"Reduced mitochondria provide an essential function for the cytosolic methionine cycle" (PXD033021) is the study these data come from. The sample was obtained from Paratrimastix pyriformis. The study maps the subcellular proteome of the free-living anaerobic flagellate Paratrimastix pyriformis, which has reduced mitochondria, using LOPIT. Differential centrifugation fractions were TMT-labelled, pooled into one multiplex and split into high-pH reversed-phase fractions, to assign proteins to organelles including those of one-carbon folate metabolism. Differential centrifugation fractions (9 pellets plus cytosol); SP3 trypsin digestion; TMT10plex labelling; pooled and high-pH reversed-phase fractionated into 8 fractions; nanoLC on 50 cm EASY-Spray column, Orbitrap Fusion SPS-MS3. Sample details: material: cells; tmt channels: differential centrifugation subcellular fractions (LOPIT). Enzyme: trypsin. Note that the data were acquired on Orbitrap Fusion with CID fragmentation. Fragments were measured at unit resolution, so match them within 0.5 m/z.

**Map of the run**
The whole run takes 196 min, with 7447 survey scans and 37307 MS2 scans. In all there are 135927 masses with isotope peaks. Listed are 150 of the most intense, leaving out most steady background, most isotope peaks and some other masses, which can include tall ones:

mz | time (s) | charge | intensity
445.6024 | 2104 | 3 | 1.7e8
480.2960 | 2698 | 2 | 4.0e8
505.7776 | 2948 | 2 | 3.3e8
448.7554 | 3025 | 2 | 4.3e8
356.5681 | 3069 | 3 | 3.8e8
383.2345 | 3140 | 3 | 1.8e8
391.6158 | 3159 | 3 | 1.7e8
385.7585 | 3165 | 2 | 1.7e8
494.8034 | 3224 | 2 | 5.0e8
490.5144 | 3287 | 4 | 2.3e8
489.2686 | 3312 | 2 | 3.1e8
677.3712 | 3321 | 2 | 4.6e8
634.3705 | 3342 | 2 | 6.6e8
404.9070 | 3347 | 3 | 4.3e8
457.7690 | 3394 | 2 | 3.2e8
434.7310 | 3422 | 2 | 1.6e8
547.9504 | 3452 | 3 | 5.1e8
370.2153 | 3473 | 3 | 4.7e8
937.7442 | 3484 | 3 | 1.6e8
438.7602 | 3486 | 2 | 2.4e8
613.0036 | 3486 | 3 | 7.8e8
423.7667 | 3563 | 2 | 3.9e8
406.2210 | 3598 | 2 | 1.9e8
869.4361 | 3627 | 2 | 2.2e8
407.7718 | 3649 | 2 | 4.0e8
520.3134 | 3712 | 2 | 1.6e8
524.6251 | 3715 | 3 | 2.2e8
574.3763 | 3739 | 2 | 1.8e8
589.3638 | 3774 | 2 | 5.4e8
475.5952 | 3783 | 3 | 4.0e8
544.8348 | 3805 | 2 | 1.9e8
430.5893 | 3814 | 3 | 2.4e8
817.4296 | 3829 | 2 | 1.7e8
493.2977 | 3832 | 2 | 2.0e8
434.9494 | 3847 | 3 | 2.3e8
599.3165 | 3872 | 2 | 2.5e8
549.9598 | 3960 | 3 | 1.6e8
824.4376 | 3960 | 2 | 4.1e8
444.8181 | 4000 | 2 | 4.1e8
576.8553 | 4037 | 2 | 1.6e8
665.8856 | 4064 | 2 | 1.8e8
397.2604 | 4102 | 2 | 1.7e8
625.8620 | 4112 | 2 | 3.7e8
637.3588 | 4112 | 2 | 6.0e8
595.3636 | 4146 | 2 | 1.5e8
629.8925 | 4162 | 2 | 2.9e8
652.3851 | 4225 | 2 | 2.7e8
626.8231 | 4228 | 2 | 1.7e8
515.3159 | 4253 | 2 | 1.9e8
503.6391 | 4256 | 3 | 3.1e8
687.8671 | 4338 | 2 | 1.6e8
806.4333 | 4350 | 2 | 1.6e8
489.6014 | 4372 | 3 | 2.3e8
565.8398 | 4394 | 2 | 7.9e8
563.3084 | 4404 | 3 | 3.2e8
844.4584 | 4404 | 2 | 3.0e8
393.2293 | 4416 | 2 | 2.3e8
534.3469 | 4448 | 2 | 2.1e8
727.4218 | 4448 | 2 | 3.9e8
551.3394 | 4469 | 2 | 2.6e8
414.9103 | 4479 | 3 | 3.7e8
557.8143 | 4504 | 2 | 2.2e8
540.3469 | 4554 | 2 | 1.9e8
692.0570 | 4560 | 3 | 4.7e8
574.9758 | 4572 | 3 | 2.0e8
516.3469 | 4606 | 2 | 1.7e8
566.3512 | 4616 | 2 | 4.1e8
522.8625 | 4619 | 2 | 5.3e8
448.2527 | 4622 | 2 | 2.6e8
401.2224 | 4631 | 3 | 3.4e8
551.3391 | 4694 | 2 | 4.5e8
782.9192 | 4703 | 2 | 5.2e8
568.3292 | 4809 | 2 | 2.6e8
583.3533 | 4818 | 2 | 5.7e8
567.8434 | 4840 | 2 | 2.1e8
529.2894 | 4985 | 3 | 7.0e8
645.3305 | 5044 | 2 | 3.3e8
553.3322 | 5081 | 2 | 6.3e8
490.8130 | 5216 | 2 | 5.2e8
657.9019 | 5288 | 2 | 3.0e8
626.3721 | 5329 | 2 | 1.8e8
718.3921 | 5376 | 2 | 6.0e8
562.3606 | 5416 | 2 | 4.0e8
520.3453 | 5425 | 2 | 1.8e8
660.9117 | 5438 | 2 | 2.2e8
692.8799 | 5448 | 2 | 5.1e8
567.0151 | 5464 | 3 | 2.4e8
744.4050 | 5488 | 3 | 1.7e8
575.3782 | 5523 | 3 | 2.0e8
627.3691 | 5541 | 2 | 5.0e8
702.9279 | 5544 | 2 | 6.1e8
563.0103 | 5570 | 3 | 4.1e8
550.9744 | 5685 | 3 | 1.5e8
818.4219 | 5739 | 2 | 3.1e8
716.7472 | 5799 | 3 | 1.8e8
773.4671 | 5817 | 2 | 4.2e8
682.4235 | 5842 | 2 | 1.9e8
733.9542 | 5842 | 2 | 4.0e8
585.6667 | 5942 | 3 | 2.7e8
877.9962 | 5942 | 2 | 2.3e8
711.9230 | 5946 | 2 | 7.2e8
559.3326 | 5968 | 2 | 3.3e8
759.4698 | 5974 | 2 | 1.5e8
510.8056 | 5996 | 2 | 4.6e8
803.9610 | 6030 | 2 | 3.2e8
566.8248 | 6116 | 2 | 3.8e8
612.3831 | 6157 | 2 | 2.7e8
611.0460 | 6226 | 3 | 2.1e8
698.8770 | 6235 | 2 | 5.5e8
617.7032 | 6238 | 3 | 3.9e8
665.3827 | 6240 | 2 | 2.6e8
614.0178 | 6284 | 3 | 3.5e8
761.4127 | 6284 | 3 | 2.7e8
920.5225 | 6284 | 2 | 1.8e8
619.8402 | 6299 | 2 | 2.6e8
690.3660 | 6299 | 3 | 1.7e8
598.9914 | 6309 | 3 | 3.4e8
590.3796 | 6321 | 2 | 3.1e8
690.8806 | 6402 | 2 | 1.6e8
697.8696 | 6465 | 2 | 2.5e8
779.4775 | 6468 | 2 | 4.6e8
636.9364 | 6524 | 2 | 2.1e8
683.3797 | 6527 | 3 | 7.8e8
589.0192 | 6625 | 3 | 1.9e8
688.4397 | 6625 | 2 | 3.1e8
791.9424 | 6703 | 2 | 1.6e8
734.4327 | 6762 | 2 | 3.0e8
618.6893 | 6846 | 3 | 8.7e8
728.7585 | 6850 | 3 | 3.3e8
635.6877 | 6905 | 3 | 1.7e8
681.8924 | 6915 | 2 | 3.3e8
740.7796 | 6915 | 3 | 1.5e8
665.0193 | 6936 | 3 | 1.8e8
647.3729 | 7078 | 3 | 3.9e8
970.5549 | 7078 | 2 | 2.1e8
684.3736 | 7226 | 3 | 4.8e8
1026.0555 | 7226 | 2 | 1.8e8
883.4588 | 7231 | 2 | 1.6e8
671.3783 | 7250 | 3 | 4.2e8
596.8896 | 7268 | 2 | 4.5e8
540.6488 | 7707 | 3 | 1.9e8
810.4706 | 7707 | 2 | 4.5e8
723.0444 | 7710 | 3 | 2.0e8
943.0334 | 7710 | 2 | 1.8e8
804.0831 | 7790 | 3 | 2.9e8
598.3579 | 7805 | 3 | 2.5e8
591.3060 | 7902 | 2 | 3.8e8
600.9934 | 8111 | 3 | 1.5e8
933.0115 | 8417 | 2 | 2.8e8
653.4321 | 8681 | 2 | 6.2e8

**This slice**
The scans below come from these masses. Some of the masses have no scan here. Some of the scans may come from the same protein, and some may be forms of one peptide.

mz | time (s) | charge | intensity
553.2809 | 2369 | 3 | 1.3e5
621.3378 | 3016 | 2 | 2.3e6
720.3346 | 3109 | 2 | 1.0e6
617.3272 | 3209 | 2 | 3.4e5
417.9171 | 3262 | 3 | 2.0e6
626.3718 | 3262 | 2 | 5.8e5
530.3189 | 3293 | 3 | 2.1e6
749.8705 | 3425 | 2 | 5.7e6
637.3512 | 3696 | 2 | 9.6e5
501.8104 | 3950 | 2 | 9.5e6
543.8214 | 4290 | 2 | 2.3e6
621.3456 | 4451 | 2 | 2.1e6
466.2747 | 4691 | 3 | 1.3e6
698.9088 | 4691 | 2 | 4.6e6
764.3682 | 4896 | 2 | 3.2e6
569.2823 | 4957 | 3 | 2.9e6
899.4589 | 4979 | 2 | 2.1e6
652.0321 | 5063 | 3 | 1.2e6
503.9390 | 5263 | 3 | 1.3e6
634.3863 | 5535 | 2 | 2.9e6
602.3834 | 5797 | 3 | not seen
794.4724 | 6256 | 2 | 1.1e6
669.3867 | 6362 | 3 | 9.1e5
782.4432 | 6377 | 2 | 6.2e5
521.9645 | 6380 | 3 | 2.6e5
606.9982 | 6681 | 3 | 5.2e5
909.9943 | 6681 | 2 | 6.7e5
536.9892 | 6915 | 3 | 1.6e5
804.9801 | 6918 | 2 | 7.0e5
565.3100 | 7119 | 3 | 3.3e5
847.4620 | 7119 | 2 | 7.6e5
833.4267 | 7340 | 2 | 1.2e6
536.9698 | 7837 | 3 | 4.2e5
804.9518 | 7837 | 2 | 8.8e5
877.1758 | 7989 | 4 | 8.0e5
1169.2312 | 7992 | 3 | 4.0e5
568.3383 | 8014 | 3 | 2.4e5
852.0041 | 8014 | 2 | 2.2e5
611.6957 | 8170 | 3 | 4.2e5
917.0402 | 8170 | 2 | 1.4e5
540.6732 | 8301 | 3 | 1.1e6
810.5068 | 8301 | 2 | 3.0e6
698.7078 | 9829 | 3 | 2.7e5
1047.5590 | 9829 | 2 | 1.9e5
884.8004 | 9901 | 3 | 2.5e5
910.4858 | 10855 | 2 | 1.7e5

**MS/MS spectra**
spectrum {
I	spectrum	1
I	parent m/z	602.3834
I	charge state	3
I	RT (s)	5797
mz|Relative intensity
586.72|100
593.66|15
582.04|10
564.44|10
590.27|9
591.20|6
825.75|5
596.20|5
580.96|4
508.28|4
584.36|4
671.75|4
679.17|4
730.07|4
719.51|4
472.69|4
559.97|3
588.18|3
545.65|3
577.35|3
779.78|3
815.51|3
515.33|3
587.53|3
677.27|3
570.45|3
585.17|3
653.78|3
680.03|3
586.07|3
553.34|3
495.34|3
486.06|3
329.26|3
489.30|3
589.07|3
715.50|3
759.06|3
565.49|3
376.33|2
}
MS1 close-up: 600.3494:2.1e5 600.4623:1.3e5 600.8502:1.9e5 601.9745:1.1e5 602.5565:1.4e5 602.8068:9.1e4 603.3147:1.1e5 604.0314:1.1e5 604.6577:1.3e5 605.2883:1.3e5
Peak annotations: y1 376.33, y3 564.44, y3 13C 565.49
Peptide candidates:
  [TMT6plex]-DK[TMT6plex]ELAILTSK[TMT6plex] (75%)

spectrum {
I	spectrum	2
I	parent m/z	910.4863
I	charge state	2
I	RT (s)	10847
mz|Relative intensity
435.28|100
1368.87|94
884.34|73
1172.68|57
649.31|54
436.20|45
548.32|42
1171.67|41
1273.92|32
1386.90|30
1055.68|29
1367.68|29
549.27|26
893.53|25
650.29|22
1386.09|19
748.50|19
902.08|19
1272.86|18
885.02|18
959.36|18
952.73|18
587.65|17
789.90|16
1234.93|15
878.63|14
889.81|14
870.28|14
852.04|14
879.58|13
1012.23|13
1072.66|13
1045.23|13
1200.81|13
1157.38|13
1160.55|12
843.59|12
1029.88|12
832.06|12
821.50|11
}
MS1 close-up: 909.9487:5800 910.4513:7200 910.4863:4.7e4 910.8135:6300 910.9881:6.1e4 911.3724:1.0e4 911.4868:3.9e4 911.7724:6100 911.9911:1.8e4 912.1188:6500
Peak annotations: y3 435.28, y4 548.32, y5 649.31, y6 748.50, b8 959.36, b9 1072.66, b10 1171.67, b11 1272.86, y7-H2O 843.59, b9-NH3 1055.68, b12-H2O 1367.68, y5 13C 650.29
Peptide candidates:
  [Acetyl]-SLLNLC[Carbamidomethyl]DTLVTLPYR (90%)

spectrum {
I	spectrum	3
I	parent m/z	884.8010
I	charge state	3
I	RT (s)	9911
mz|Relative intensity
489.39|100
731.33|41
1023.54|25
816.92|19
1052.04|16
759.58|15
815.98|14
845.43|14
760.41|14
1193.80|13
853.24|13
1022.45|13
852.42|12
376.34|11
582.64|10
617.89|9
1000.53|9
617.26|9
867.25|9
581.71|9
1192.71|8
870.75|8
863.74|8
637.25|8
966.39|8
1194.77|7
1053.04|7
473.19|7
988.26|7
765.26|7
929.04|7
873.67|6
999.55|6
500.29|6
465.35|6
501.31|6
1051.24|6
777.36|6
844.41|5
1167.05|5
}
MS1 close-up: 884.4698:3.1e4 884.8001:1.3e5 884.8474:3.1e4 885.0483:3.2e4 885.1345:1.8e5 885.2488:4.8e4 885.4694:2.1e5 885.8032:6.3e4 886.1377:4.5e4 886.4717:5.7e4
Peak annotations: y5 637.25, y6 765.26, y7 852.42, y9 1022.45, y11 1192.71, b8 999.55, b12++ 731.33, b13++ 759.58, b14++ 815.98, b15++ 844.41, y3-NH3 376.34
Peptide candidates:
  [TMT6plex]-NTLADLAAYAQVGIGLSQDEAFR (90%)

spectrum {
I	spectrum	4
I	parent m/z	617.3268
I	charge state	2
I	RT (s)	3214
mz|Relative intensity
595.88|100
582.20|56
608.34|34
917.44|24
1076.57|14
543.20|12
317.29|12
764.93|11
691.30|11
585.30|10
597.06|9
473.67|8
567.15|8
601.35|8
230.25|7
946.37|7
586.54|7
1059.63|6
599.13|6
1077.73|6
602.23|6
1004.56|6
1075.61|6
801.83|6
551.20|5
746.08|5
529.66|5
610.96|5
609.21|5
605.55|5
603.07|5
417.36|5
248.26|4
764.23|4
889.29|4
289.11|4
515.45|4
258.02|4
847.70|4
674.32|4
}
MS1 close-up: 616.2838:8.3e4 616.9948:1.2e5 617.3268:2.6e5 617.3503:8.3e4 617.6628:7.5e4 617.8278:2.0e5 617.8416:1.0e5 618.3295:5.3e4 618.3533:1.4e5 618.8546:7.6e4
Peak annotations: y6 691.30, y8 917.44, b1 317.29, b3 543.20, b6 889.29, b7 946.37, b8 1059.63, a1 289.11, a3 515.45, precursor-H2O++ 608.34
Peptide candidates:
  [TMT6plex]-SPEMSQGIR (90%)

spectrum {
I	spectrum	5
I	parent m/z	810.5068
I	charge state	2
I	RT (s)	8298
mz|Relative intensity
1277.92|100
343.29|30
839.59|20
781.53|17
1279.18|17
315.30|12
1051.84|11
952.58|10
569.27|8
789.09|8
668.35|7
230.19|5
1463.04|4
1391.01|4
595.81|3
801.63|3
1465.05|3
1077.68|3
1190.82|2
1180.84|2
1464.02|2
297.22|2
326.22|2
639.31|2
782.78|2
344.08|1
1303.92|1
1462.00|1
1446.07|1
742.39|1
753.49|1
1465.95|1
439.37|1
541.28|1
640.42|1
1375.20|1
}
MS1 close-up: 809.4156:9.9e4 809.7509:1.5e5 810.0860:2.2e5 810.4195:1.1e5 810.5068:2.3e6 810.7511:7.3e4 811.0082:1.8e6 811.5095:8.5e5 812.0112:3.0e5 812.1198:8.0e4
Peak annotations: y8 839.59, y9 952.58, y10 1051.84, y11 1180.84, y12 1277.92, b1 343.29, b3 569.27, b4 668.35, b5 781.53, b8 1077.68, b9 1190.82, b10 1303.92, a1 315.30, precursor-H2O++ 801.63
Peptide candidates:
  [TMT6plex]-LPEVLPAQILAAR (99%)

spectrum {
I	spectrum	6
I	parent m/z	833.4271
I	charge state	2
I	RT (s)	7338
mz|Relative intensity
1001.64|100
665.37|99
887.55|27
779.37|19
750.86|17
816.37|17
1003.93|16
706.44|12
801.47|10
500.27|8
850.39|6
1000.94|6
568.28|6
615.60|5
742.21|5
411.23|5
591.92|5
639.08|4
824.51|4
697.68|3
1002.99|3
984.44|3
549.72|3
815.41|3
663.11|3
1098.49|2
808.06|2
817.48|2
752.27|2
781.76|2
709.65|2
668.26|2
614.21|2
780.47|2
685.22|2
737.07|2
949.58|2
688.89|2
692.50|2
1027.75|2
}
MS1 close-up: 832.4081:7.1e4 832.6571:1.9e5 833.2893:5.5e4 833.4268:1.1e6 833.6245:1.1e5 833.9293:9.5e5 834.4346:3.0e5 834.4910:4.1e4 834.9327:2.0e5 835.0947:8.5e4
Peak annotations: y5 568.28, y6 665.37, y7 779.37, y8 850.39, b6 816.37, b7 887.55, b8 1001.64, b9 1098.49, b8-NH3 984.44, precursor-H2O++ 824.51, y7 13C 780.47, b6 13C 817.48
Peptide candidates:
  [TMT6plex]-GQSNTVANPPSFAF (90%)

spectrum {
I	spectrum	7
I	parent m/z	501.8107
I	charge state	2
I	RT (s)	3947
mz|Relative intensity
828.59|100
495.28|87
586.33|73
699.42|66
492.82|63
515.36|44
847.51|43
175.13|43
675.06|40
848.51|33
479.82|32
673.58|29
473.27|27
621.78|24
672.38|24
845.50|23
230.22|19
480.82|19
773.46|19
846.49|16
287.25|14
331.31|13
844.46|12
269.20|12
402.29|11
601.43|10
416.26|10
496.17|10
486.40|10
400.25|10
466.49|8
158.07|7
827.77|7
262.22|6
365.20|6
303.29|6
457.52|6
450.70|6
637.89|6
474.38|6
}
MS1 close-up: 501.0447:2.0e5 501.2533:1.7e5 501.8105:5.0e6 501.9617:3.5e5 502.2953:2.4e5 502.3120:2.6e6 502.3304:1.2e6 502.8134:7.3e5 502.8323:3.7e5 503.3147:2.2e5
Peak annotations: y1 175.13, y5 601.43, y6 672.38, b1 331.31, b2 402.29, b3 473.27, b4 586.33, b5 699.42, b6 828.59, y1-NH3 158.07, y3-NH3 400.25, a1 303.29, precursor-H2O++ 492.82, b3 13C 474.38
Peptide candidates:
  [TMT6plex]-TAALLER (90%)

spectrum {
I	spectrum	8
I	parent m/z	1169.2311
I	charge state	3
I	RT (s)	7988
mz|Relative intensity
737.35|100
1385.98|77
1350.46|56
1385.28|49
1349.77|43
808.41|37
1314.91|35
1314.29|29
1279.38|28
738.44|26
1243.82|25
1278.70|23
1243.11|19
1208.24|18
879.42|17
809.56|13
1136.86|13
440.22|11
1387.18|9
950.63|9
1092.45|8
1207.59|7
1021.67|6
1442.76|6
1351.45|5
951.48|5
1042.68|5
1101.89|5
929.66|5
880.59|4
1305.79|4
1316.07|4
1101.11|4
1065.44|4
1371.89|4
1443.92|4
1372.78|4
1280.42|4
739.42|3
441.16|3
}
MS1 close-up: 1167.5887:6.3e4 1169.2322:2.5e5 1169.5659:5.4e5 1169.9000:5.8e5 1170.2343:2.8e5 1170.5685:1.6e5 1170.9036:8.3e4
Peak annotations: y4 440.22, y7 737.35, y8 808.41, y9 879.42, y10 950.63, y15 1305.79, b8 1042.68, b11 1371.89, b12 1442.76, b19++ 1065.44, b20++ 1101.11, b21++ 1136.86, b23++ 1207.59, b24++ 1243.11, b25++ 1278.70, b26++ 1314.29, b27++ 1349.77, b28++ 1385.28, y4 13C 441.16, y7 13C 738.44, y8 13C 809.56, y9 13C 880.59, y10 13C 951.48, b11 13C 1372.78, b12 13C 1443.92
Peptide candidates:
  [TMT6plex]-LAGEEAEIEAEAGDEDEAAAAAAAAAAAPAEPAPR (90%)

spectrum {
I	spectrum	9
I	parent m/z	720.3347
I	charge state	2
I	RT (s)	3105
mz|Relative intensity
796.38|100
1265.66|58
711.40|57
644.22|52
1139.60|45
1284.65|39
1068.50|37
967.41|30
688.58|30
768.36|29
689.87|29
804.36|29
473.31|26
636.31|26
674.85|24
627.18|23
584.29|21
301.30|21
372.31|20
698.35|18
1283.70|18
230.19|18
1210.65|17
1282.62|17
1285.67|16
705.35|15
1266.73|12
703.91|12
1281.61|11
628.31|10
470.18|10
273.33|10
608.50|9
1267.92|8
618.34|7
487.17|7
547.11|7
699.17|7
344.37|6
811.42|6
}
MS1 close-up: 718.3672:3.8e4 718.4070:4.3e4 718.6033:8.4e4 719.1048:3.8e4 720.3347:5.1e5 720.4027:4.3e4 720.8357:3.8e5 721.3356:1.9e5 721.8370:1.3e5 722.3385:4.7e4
Peak annotations: y4 547.11, y5 644.22, y6 804.36, y7 967.41, y8 1068.50, y9 1139.60, b1 301.30, b2 372.31, b3 473.31, b4 636.31, b5 796.38, b9 1265.66, b4-H2O 618.34, a1 273.33, a2 344.37, a4 608.50, precursor-H2O++ 711.40, b9 13C 1266.73
Peptide candidates:
  [TMT6plex]-AATYC[Carbamidomethyl]PPC[Carbamidomethyl]DR (99%)

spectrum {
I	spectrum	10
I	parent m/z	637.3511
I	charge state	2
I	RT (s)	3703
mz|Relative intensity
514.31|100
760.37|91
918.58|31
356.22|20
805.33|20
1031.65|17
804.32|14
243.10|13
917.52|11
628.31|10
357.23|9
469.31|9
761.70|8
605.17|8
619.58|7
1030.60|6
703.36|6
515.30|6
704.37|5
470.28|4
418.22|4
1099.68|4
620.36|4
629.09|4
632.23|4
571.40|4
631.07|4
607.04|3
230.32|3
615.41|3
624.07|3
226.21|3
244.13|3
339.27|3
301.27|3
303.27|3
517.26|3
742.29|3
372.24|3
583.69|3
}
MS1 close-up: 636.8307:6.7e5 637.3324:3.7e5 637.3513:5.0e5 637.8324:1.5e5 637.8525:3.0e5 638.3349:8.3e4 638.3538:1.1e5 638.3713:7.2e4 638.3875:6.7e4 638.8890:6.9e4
Peak annotations: y4 514.31, b1 301.27, b2 372.24, b6 760.37, b9 1099.68, b6-H2O 742.29, precursor-H2O++ 628.31, y4 13C 515.30
Peptide candidates:
  [TMT6plex]-AAATTDPLER (98%)

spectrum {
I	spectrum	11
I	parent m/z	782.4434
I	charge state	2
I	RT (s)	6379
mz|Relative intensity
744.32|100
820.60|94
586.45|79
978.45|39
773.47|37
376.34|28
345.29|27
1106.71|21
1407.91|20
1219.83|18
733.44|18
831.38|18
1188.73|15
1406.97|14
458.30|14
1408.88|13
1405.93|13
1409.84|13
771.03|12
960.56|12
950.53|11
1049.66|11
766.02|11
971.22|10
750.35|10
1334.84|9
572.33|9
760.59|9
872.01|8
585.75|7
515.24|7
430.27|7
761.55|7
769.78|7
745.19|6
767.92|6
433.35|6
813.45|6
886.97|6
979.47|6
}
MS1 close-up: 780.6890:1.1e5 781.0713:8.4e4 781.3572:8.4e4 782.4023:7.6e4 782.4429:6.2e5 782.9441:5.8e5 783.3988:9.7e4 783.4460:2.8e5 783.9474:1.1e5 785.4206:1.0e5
Peak annotations: y1 376.34, y3 586.45, y4 733.44, y5 820.60, y8 1049.66, y9 1106.71, y10 1219.83, b1 345.29, b2 458.30, b3 515.24, b4 572.33, b6 744.32, b7 831.38, b8 978.45, b10 1188.73, b7-H2O 813.45, b8-H2O 960.56, a2 430.27, a8 950.53, precursor-H2O++ 773.47, b6 13C 745.19, b8 13C 979.47
Peptide candidates:
  [TMT6plex]-DLGGGDSFPLK[TMT6plex] (99%)

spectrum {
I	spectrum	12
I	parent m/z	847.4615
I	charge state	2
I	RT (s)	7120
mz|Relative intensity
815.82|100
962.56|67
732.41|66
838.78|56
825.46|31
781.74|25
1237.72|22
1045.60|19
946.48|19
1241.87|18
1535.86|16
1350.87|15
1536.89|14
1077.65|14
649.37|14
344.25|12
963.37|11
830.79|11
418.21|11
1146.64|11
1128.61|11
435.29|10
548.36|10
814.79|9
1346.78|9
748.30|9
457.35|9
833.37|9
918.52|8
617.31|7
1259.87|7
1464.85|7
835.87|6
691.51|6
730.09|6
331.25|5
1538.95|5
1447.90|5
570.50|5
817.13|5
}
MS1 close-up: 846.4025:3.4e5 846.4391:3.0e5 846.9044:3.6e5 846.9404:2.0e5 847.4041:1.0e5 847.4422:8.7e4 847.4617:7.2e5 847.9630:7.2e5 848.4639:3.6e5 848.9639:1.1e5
Against scan 2, this peptide measures about 126.05 Da lighter. The peaks in common include that scan's y3, y4, y5 and y6. Moved by the same mass: scan 2's b8 to 833.37 (b5 here), b9 to 946.48 (b6 here), b10 to 1045.60 (b7 here), b11 to 1146.64 (b8 here).
Peak annotations: y3 435.29, y4 548.36, y5 649.37, y6 748.30, y8 962.56, y9 1077.65, y10 1237.72, y11 1350.87, b1 344.25, b2 457.35, b3 617.31, b4 732.41, b5 833.37, b6 946.48, b7 1045.60, b8 1146.64, b9 1259.87, y3-NH3 418.21, b8-H2O 1128.61, a6 918.52, precursor-H2O++ 838.78, y8 13C 963.37
Peptide candidates:
  [TMT6plex]-NLC[Carbamidomethyl]DTLVTLPYR (99%)

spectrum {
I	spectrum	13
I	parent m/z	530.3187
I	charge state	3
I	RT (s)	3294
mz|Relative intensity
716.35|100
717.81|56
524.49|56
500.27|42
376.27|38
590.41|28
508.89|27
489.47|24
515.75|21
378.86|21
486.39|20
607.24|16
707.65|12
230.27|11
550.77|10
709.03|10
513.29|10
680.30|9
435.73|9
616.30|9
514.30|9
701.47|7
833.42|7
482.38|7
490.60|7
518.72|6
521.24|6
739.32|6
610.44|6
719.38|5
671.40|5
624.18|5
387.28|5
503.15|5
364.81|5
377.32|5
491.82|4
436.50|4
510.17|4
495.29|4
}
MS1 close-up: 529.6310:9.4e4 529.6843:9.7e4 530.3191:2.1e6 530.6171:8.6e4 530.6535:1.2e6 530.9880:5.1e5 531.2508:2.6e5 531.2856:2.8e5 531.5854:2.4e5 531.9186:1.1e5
Peak annotations: y1 376.27, y2 489.47, y3 590.41, y4 719.38, y5 833.42, y8++ 624.18, b4++ 378.86, b5++ 435.73, b6++ 500.27, b7++ 550.77, b8++ 607.24, y4-H2O 701.47, b3-NH3 610.44, precursor-H2O+++ 524.49, y1 13C 377.32, y2 13C 490.60
Peptide candidates:
  [TMT6plex]-LRQENETLK[TMT6plex] (99%)

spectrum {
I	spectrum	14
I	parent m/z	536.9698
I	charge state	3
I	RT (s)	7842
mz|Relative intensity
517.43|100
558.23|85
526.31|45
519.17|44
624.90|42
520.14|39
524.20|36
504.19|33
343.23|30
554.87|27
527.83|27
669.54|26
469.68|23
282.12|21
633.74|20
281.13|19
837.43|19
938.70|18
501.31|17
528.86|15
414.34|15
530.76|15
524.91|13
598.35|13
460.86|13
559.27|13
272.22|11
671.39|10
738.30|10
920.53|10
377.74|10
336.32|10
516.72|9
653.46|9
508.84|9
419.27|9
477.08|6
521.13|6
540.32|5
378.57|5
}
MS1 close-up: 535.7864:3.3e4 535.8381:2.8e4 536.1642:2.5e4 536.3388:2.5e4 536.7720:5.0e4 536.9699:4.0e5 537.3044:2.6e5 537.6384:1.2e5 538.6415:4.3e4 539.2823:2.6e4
Peak annotations: y2 272.22, y3 343.23, y4 414.34, y5 501.31, y6 558.23, y7 671.39, y7++ 336.32, b4 738.30, b5 837.43, b6 938.70, b6++ 469.68, b7++ 526.31, b8++ 554.87, b9++ 598.35, b10++ 633.74, b11++ 669.54, y6-H2O 540.32, b6-H2O 920.53, b6-H2O++ 460.86, b7-H2O++ 517.43, b10-H2O++ 624.90, y6 13C 559.27
Peptide candidates:
  [TMT6plex]-VFFDVTIGSAAPR (99%)

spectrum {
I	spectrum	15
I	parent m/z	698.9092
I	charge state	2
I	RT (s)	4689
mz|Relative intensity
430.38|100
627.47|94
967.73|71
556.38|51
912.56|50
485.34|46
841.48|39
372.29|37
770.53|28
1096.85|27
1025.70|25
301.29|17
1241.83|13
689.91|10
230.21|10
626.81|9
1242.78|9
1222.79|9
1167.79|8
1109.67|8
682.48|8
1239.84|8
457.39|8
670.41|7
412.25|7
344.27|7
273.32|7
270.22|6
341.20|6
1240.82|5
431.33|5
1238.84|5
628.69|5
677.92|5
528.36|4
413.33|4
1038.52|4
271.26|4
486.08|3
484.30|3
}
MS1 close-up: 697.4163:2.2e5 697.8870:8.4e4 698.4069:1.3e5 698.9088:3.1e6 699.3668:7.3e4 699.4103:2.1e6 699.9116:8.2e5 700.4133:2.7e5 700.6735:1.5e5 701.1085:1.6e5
Peak annotations: y4 430.38, y8 770.53, y9 841.48, y10 912.56, y11 1025.70, y12 1096.85, b1 301.29, b2 372.29, b3 485.34, b4 556.38, b5 627.47, b9 967.73, b10 1038.52, b11 1109.67, b12 1222.79, y2-H2O 270.22, y7-NH3 682.48, a1 273.32, a2 344.27, a3 457.39, precursor-H2O++ 689.91, y4 13C 431.33
Peptide candidates:
  [TMT6plex]-AALAAAPGDAAIR (99%)

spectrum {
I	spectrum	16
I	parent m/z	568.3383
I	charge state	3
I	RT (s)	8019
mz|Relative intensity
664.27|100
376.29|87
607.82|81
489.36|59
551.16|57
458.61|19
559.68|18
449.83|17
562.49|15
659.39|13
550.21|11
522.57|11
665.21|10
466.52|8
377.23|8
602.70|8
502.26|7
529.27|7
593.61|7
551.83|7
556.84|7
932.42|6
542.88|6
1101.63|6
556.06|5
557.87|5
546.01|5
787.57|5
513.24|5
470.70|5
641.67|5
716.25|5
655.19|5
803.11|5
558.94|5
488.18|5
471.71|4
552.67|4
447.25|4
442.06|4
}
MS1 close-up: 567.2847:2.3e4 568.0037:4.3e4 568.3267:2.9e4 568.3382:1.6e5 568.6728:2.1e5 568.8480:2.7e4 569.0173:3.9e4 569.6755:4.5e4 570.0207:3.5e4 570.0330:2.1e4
Peak annotations: y1 376.29, y2 489.36, y4 659.39, y5 787.57, b4 716.25, b6++ 458.61, b7++ 522.57, b8 1101.63, b8++ 551.16, b9++ 607.82, b10++ 664.27, b6-H2O++ 449.83, y8-H2O++ or y8-NH3++ 550.21, precursor-H2O+++ 562.49, y1 13C 377.23
Peptide candidates:
  [TMT6plex]-DELESLQGLLK[TMT6plex] (99%)

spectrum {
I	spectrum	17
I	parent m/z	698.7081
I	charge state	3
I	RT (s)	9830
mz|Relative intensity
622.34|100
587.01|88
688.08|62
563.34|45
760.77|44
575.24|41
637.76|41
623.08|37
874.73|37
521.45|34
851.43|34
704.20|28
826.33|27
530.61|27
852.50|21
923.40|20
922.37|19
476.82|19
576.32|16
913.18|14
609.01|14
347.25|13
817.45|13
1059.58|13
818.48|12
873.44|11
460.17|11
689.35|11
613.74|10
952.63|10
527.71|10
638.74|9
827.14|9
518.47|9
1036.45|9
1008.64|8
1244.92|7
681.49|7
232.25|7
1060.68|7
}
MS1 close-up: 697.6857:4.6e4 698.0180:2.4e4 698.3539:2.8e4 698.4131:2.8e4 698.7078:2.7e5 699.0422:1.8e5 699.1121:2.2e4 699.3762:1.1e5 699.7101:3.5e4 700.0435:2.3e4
Peak annotations: y2 232.25, y3 347.25, y4 460.17, y5 575.24, y7 851.43, y8 922.37, y9++ 518.47, b7 873.44, b8 1059.58, b8++ 530.61, b9++ 587.01, b10++ 622.34, b11++ 704.20, b12++ 760.77, b14++ 874.73, y12-H2O++ 681.49, b8-H2O++ 521.45, y5 13C 576.32, y7 13C 852.50, b8 13C 1060.68
Peptide candidates:
  [TMT6plex]-LASVDGTWLAYLDIDGR (99%)

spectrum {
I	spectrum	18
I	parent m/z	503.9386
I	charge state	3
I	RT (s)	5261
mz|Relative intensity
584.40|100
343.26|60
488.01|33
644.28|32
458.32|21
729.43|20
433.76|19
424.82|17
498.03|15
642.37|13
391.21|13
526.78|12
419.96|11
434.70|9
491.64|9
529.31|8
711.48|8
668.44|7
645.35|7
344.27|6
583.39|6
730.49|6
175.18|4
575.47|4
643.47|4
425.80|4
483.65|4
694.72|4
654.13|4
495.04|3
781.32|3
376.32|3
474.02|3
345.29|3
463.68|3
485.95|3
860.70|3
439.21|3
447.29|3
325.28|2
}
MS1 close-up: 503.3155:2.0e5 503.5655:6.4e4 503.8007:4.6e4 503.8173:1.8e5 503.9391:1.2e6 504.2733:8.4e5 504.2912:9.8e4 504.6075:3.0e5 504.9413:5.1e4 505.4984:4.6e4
Peak annotations: y1 175.18, y3 343.26, y5 644.28, y6 781.32, y6++ 391.21, y8++ 491.64, y10++ 583.39, b3 529.31, b4 642.37, b5 729.43, b6++ 433.76, b8++ 584.40, b10++ 668.44, y3-H2O 325.28, b5-H2O 711.48, b6-H2O++ 424.82, b2 or y4 458.32, y9++ or b7++ 526.78, precursor-H2O+++ 498.03, b4 13C 643.47, y5 13C 645.35, b5 13C 730.49
Peptide candidates:
  [TMT6plex]-DLALSHWDPAR (99%)

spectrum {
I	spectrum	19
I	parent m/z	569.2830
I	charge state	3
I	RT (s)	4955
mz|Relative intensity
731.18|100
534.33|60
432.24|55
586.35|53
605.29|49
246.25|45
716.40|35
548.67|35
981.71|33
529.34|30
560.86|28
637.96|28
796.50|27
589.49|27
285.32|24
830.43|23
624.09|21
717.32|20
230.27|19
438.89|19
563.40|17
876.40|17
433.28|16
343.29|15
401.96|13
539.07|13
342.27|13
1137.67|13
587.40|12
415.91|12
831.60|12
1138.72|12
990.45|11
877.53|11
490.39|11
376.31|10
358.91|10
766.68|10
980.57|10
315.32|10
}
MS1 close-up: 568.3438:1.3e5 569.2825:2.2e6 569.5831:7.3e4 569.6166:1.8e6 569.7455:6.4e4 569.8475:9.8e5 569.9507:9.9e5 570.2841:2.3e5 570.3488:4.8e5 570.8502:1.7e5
Peak annotations: y2 246.25, y4 432.24, y5++ 285.32, y6 716.40, y6++ 358.91, y7 876.40, y7++ 438.89, y9++ 560.86, y10++ 589.49, b3 529.34, b4 586.35, b6 830.43, b6++ 415.91, b7 990.45, b8 1137.67, b9++ 637.96, b11++ 731.18, b12++ 766.68, b5++ or y8+++ 342.27, precursor-H2O+++ 563.40, y4 13C 433.28, b4 13C 587.40, y6 13C 717.32, b6 13C 831.60, y7 13C 877.53, b8 13C 1138.72
Peptide candidates:
  [TMT6plex]-GIEGPFC[Carbamidomethyl]FHGEAR (99%)

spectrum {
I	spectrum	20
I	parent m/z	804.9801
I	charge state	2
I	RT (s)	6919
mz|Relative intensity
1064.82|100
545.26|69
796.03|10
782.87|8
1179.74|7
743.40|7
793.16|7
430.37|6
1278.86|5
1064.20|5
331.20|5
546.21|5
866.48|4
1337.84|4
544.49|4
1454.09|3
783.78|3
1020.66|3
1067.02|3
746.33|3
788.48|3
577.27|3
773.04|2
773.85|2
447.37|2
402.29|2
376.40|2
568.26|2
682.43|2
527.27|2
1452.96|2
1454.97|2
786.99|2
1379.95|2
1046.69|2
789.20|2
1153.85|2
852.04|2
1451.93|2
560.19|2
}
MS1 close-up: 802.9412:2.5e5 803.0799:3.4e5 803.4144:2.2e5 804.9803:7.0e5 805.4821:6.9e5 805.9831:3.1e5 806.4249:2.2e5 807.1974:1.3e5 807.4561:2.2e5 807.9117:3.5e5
Peak annotations: y8 866.48, y10 1064.82, y11 1179.74, y12 1278.86, b1 331.20, b2 430.37, b3 545.26, b5 743.40, b11 1337.84, y7-H2O++ 376.40, y10-H2O 1046.69, b3-H2O 527.27, a2 402.29, precursor-H2O++ 796.03, b3 13C 546.21
Peptide candidates:
  [TMT6plex]-TVDPTPVLTALPR (99%)

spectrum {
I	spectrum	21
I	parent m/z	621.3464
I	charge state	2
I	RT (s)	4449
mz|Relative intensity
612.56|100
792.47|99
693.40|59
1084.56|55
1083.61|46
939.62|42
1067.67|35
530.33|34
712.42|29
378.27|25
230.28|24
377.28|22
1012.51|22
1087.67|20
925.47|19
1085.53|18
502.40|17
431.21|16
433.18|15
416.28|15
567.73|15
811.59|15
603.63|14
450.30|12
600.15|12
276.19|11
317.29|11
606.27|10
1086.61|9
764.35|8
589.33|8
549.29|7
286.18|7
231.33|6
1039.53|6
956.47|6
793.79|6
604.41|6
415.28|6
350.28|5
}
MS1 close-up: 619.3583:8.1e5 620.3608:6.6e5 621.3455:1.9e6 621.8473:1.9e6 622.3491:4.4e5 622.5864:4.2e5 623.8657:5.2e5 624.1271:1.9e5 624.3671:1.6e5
Peak annotations: y3 450.30, y4 549.29, y5 712.42, y6 811.59, y7 925.47, b1 317.29, b2 431.21, b3 530.33, b4 693.40, b5 792.47, b6 939.62, b7 1067.67, y2-NH3 286.18, y3-NH3 433.18, a3 502.40, a7 1039.53, precursor-H2O++ 612.56
Peptide candidates:
  [TMT6plex]-SNVYVFQR (99%)

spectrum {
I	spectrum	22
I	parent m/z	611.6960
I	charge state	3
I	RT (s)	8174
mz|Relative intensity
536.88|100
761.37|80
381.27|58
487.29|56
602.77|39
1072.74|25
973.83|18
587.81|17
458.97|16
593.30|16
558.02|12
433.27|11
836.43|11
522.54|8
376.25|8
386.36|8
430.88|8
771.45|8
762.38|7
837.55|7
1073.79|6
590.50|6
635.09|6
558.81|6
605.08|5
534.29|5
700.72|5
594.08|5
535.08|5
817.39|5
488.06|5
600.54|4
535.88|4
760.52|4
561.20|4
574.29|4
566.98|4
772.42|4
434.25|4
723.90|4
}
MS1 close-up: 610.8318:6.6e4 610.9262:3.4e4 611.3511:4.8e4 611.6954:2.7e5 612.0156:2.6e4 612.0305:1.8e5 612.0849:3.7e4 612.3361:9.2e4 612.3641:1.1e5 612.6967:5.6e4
Peak annotations: y1 376.25, y2 433.27, y3 593.30, y5 761.37, y5++ 381.27, y6++ 430.88, b5 817.39, b6++ 458.97, b7++ 487.29, b8 1072.74, b8++ 536.88, y2 13C 434.25, y5 13C 762.38, b8 13C 1073.79
Peptide candidates:
  [TMT6plex]-DFIVLVGVPAC[Carbamidomethyl]GK[TMT6plex] (99%)

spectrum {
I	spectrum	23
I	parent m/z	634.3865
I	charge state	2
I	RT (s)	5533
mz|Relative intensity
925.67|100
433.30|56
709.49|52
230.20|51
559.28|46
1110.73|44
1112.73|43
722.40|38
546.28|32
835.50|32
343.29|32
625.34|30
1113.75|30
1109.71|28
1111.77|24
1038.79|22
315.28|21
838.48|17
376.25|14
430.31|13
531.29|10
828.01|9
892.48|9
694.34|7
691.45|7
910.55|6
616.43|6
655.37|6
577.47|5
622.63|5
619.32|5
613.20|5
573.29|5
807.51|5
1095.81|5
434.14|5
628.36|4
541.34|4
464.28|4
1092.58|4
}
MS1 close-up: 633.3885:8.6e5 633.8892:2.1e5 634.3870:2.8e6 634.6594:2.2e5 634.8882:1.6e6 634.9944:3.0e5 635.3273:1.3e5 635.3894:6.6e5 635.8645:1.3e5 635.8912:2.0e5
Peak annotations: y1 376.25, y2 433.30, y3 546.28, y4 709.49, y5 838.48, y6 925.67, b1 343.29, b2 430.31, b3 559.28, b4 722.40, b5 835.50, b6 892.48, y4-H2O 691.45, b3-H2O 541.34, a1 315.28, a3 531.29, a4 694.34, a5 807.51, precursor-H2O++ 625.34, y2 13C 434.14
Peptide candidates:
  [TMT6plex]-ISEYIGK[TMT6plex] (99%)

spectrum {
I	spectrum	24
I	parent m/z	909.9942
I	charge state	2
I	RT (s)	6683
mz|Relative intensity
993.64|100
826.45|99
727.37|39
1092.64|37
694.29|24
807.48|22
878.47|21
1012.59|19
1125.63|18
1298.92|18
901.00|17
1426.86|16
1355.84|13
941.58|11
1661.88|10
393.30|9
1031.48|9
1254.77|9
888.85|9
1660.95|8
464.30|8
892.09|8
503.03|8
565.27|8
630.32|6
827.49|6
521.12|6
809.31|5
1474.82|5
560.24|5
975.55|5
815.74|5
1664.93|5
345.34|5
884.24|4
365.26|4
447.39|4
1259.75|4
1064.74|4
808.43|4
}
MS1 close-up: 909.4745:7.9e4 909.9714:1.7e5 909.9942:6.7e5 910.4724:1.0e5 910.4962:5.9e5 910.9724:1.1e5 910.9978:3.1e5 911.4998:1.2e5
Peak annotations: y3 345.34, y6 630.32, y7 727.37, y8 826.45, y9 941.58, y10 1012.59, y11 1125.63, y12 1254.77, y13 1355.84, y14 1426.86, b1 393.30, b2 464.30, b3 565.27, b4 694.29, b5 807.48, b6 878.47, b7 993.64, b8 1092.64, b12 1474.82, y8-NH3 809.31, b2-NH3 447.39, b7-H2O 975.55, a1 365.26, a8 1064.74, precursor-H2O++ 901.00, y8 13C 827.49
Peptide candidates:
  [TMT6plex]-YATELADVPGVEAVR (99%)

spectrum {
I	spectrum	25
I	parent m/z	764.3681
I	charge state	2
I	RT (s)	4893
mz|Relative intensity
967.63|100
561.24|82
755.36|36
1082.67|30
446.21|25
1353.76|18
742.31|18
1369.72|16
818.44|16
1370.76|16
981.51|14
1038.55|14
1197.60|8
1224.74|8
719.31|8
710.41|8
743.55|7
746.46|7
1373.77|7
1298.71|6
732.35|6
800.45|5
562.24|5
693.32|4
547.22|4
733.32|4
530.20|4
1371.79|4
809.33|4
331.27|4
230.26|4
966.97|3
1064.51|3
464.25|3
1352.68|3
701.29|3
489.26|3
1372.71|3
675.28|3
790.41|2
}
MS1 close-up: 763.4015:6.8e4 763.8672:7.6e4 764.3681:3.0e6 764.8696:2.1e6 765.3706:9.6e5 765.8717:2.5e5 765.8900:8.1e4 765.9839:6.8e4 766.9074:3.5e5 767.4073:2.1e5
Peak annotations: y4 547.22, y5 710.41, y6 809.33, y8 967.63, y9 1082.67, y10 1197.60, b1 331.27, b2 446.21, b3 561.24, b5 719.31, b6 818.44, b7 981.51, b8 1038.55, b9 1224.74, b10 1353.76, y4-NH3 530.20, y5-NH3 693.32, y9-H2O 1064.51, b5-H2O 701.29, b6-H2O 800.45, a6 790.41, precursor-H2O++ 755.36, b3 13C 562.24
Peptide candidates:
  [TMT6plex]-TDDGTVYGWER (99%)

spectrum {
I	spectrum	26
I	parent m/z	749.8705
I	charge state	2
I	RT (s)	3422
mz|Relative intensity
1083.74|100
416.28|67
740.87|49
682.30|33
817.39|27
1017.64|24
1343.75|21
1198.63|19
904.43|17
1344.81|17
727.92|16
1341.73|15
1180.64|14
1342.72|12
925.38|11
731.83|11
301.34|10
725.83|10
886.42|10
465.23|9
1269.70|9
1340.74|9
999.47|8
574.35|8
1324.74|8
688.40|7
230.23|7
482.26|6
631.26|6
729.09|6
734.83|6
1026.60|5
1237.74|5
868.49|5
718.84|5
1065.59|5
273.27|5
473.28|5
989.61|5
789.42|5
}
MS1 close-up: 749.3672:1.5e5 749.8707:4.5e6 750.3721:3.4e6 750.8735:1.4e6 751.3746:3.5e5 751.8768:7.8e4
Peak annotations: y4 482.26, y6 682.30, y8 868.49, y9 925.38, y10 1026.60, y11 1083.74, y12 1198.63, b1 301.34, b2 416.28, b3 473.28, b4 574.35, b5 631.26, b6 688.40, b7 817.39, b8 904.43, b9 1017.64, b10 1180.64, b11 1237.74, b12 1324.74, y4-NH3 465.23, y11-H2O 1065.59, b8-H2O 886.42, b9-H2O 999.47, a1 273.27, a7 789.42, a9 989.61, precursor-H2O++ 740.87
Peptide candidates:
  [TMT6plex]-ADGTGGESIYGSR (99%)

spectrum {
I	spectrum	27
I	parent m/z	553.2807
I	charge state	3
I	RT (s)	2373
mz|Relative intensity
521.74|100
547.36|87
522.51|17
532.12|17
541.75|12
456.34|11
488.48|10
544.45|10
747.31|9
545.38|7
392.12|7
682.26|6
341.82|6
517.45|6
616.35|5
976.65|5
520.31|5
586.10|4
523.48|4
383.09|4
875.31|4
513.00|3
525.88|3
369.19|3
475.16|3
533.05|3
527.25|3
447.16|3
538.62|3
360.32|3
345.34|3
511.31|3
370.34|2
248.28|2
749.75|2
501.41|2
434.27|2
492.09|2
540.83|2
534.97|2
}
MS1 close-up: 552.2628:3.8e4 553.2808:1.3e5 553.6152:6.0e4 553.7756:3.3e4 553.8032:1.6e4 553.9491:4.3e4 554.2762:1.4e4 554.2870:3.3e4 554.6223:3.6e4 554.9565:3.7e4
Peak annotations: y3 360.32, y4 488.48, y5 616.35, y6 747.31, y7 875.31, y8 976.65, b1 345.34, b4++ 341.82, b6++ 456.34, b7++ 521.74, b8++ 586.10, b3-H2O 527.25, a3 517.45, precursor-H2O+++ 547.36
Peptide candidates:
  [TMT6plex]-DSLHTQMQQQGR (99%)

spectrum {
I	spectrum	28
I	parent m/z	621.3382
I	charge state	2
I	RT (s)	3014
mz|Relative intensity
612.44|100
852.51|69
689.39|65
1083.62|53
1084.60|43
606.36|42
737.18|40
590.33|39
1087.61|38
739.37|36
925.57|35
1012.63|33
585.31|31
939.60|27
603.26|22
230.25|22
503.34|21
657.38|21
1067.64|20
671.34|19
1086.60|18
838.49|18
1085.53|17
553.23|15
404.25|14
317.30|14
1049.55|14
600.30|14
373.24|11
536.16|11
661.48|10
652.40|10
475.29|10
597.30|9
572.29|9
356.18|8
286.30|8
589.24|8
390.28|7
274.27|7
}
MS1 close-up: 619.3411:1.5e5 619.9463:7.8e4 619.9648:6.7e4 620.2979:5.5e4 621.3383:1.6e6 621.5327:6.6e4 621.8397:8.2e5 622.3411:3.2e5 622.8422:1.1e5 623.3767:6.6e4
Peak annotations: y3 390.28, y4 553.23, y5 652.40, y6 739.37, y7 838.49, y8 925.57, b1 317.30, b2 404.25, b3 503.34, b4 590.33, b5 689.39, b6 852.51, b7 939.60, b8 1067.64, y3-NH3 373.24, b4-H2O 572.29, b5-H2O 671.34, b8-H2O 1049.55, a3 475.29, a5 661.48, precursor-H2O++ 612.44
Peptide candidates:
  [TMT6plex]-SSVSVYSQR (99%)

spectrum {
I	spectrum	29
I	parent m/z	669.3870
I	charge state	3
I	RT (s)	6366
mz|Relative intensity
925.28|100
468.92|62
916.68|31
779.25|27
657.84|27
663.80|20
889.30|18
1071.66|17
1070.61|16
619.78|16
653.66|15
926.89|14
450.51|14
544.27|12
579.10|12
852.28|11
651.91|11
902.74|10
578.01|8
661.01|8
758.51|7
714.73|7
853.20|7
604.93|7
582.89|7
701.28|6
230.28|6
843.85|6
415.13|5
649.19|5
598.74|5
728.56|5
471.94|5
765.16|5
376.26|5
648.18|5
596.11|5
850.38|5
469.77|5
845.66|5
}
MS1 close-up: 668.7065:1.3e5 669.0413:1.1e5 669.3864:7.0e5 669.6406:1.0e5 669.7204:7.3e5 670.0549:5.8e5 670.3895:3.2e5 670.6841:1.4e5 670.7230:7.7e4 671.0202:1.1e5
Peak annotations: y4 579.10, y5++ 468.92, y7++ 582.89, y12++ 845.66, b3 544.27, b5 728.56, b8 1070.61, b9++ 714.73, b10++ 779.25, b11++ 852.28, b12++ 916.68, y3 or y9+++ 450.51, precursor-H2O+++ 663.80
Peptide candidates:
  [TMT6plex]-SNLIANLDK[TMT6plex]EFQR (99%)

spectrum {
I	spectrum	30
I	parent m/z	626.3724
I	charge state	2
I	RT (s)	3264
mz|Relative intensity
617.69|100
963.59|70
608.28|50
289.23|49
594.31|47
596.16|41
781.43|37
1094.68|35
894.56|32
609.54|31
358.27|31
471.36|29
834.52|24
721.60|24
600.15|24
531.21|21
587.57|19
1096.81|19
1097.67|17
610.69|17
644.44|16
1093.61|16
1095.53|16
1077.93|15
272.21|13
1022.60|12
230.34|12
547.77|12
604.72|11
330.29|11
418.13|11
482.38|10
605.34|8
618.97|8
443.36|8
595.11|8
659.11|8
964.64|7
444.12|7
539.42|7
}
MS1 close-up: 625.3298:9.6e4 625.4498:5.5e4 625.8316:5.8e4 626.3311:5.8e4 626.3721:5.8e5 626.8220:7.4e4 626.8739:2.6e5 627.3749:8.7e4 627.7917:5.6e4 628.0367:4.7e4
Peak annotations: y2 289.23, y4 531.21, y5 644.44, y6 781.43, y7 894.56, b1 358.27, b2 471.36, b3 608.28, b4 721.60, b5 834.52, b6 963.59, b6++ 482.38, b7++ 539.42, y2-NH3 272.21, a1 330.29, a2 443.36, precursor-H2O++ 617.69, b6 13C 964.64
Peptide candidates:
  [TMT6plex]-QIHIIENR (99%)

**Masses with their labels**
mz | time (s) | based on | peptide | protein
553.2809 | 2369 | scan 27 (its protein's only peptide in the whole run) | [TMT6plex]-DSLHTQMQQQGR | cAMP-regulated phosphoprotein 19-related protein (A0ABQ8UGG2) (rests on one peptide)
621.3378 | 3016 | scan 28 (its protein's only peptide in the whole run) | [TMT6plex]-SSVSVYSQR | Uncharacterized protein (A0ABQ8UJC3) (rests on one peptide)
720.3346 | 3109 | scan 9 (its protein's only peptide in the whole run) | [TMT6plex]-AATYC[Carbamidomethyl]PPC[Carbamidomethyl]DR | Phospholipase A-2-activating protein (A0ABQ8UKC3) (rests on one peptide)
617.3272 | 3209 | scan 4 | [TMT6plex]-SPEMSQGIR | Uncharacterized protein (A0ABQ8UJE4)
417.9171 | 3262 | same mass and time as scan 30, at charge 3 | [TMT6plex]-QIHIIENR | Flagellar outer dynein arm-docking complex protein 1 (A0ABQ8UVE0)
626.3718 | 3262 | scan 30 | [TMT6plex]-QIHIIENR | Flagellar outer dynein arm-docking complex protein 1 (A0ABQ8UVE0)
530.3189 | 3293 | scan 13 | [TMT6plex]-LRQENETLK[TMT6plex] | Flagellar outer dynein arm-docking complex protein 1 (A0ABQ8UVE0)
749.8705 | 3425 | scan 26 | [TMT6plex]-ADGTGGESIYGSR | peptidylprolyl isomerase (A0ABQ8U2W1)
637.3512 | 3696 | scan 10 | [TMT6plex]-AAATTDPLER | Oxysterol-binding protein 9 (A0ABQ8USB9)
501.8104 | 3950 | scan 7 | [TMT6plex]-TAALLER | Flagellar outer dynein arm-docking complex protein 1 (A0ABQ8UVE0)
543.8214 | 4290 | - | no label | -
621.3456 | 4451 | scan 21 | [TMT6plex]-SNVYVFQR | Mannosyl-oligosaccharide glucosidase (A0ABQ8UWK2)
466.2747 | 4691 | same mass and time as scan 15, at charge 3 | [TMT6plex]-AALAAAPGDAAIR | peptidylprolyl isomerase (A0ABQ8U2W1)
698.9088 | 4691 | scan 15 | [TMT6plex]-AALAAAPGDAAIR | peptidylprolyl isomerase (A0ABQ8U2W1)
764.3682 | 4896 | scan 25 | [TMT6plex]-TDDGTVYGWER | Mannosyl-oligosaccharide glucosidase (A0ABQ8UWK2)
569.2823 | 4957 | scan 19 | [TMT6plex]-GIEGPFC[Carbamidomethyl]FHGEAR | Mannosyl-oligosaccharide glucosidase (A0ABQ8UWK2)
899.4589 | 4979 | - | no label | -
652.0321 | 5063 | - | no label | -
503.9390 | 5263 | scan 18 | [TMT6plex]-DLALSHWDPAR | Mannosyl-oligosaccharide glucosidase (A0ABQ8UWK2)
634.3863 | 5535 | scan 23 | [TMT6plex]-ISEYIGK[TMT6plex] | Oxysterol-binding protein 9 (A0ABQ8USB9)
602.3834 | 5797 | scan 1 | [TMT6plex]-DK[TMT6plex]ELAILTSK[TMT6plex] (uncertain) | Flagellar outer dynein arm-docking complex protein 1 (A0ABQ8UVE0), if the peptide is right
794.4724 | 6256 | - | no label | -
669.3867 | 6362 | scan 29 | [TMT6plex]-SNLIANLDK[TMT6plex]EFQR | Mannosyl-oligosaccharide glucosidase (A0ABQ8UWK2)
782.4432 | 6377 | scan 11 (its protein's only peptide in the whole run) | [TMT6plex]-DLGGGDSFPLK[TMT6plex] | Amine-terminal domain cyclin (A0ABQ8UQ95) (rests on one peptide)
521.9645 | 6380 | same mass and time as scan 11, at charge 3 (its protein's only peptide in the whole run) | [TMT6plex]-DLGGGDSFPLK[TMT6plex] | Amine-terminal domain cyclin (A0ABQ8UQ95) (rests on one peptide)
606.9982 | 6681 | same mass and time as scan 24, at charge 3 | [TMT6plex]-YATELADVPGVEAVR | Mannosyl-oligosaccharide glucosidase (A0ABQ8UWK2)
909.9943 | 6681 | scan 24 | [TMT6plex]-YATELADVPGVEAVR | Mannosyl-oligosaccharide glucosidase (A0ABQ8UWK2)
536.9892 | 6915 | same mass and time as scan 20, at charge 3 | [TMT6plex]-TVDPTPVLTALPR | Uncharacterized protein (A0ABQ8UJE4)
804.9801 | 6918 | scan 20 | [TMT6plex]-TVDPTPVLTALPR | Uncharacterized protein (A0ABQ8UJE4)
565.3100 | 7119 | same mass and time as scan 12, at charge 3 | [TMT6plex]-NLC[Carbamidomethyl]DTLVTLPYR | Oligosaccharyl transferase complex (A0ABQ8UNB0)
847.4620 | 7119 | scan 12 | [TMT6plex]-NLC[Carbamidomethyl]DTLVTLPYR | Oligosaccharyl transferase complex (A0ABQ8UNB0)
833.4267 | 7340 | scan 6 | [TMT6plex]-GQSNTVANPPSFAF | Mannosyl-oligosaccharide glucosidase (A0ABQ8UWK2)
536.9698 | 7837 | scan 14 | [TMT6plex]-VFFDVTIGSAAPR | peptidylprolyl isomerase (A0ABQ8U2W1)
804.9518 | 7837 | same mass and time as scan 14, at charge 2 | [TMT6plex]-VFFDVTIGSAAPR | peptidylprolyl isomerase (A0ABQ8U2W1)
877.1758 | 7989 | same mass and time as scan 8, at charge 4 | [TMT6plex]-LAGEEAEIEAEAGDEDEAAAAAAAAAAAPAEPAPR | Radial spoke head protein 4 A (A0ABQ8U6T1)
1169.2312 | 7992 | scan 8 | [TMT6plex]-LAGEEAEIEAEAGDEDEAAAAAAAAAAAPAEPAPR | Radial spoke head protein 4 A (A0ABQ8U6T1)
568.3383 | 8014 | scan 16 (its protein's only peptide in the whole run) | [TMT6plex]-DELESLQGLLK[TMT6plex] | Uncharacterized protein (A0ABQ8USK6) (rests on one peptide)
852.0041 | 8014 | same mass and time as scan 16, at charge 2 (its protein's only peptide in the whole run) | [TMT6plex]-DELESLQGLLK[TMT6plex] | Uncharacterized protein (A0ABQ8USK6) (rests on one peptide)
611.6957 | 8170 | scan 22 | [TMT6plex]-DFIVLVGVPAC[Carbamidomethyl]GK[TMT6plex] | Uncharacterized protein (A0ABQ8UJE4)
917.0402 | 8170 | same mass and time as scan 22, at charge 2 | [TMT6plex]-DFIVLVGVPAC[Carbamidomethyl]GK[TMT6plex] | Uncharacterized protein (A0ABQ8UJE4)
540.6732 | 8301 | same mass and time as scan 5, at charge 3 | [TMT6plex]-LPEVLPAQILAAR | Radial spoke head protein 4 A (A0ABQ8U6T1)
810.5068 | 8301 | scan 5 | [TMT6plex]-LPEVLPAQILAAR | Radial spoke head protein 4 A (A0ABQ8U6T1)
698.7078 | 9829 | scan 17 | [TMT6plex]-LASVDGTWLAYLDIDGR | Oxysterol-binding protein 9 (A0ABQ8USB9)
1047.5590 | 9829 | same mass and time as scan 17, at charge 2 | [TMT6plex]-LASVDGTWLAYLDIDGR | Oxysterol-binding protein 9 (A0ABQ8USB9)
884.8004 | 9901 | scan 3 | [TMT6plex]-NTLADLAAYAQVGIGLSQDEAFR | Radial spoke head protein 4 A (A0ABQ8U6T1)
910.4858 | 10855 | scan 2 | [Acetyl]-SLLNLC[Carbamidomethyl]DTLVTLPYR | Oligosaccharyl transferase complex (A0ABQ8UNB0)

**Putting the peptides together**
- Scans 2 and 12: 2 peptides of Oligosaccharyl transferase complex (PAPYR_5328, A0ABQ8UNB0). These scans cover residues 2-16 of its 145 residues.
- Scans 3, 5 and 8: 3 peptides of Radial spoke head protein 4 A (PAPYR_10039, A0ABQ8U6T1). These scans cover residues 290-312, 378-412 and 460-472 of its 561 residues.
- Scans 4, 20 and 22: 3 peptides of Uncharacterized protein (PAPYR_6325, A0ABQ8UJE4). These scans cover residues 235-247, 530-542 and 696-704 of its 732 residues.
- Scans 6, 18, 19, 21, 24, 25 and 29: 7 peptides of Mannosyl-oligosaccharide glucosidase (PAPYR_18, A0ABQ8UWK2). These scans cover residues 18-28, 120-132, 242-249, 444-457, 648-658, 749-763 and 771-783 of its 820 residues.
- Scans 7, 13 and 30: 3 peptides of Flagellar outer dynein arm-docking complex protein 1 (PAPYR_311, A0ABQ8UVE0). These scans cover residues 101-109, 189-196 and 460-466 of its 655 residues. Scan 1 may belong here too.
- Scans 10, 17 and 23: 3 peptides of Oxysterol-binding protein 9 (PAPYR_4376, A0ABQ8USB9). These scans cover residues 167-176, 292-298 and 365-381 of its 504 residues.
- Scans 14, 15 and 26: 3 peptides of peptidylprolyl isomerase (PAPYR_11920, A0ABQ8U2W1). These scans cover residues 30-42, 101-113 and 335-347 of its 373 residues.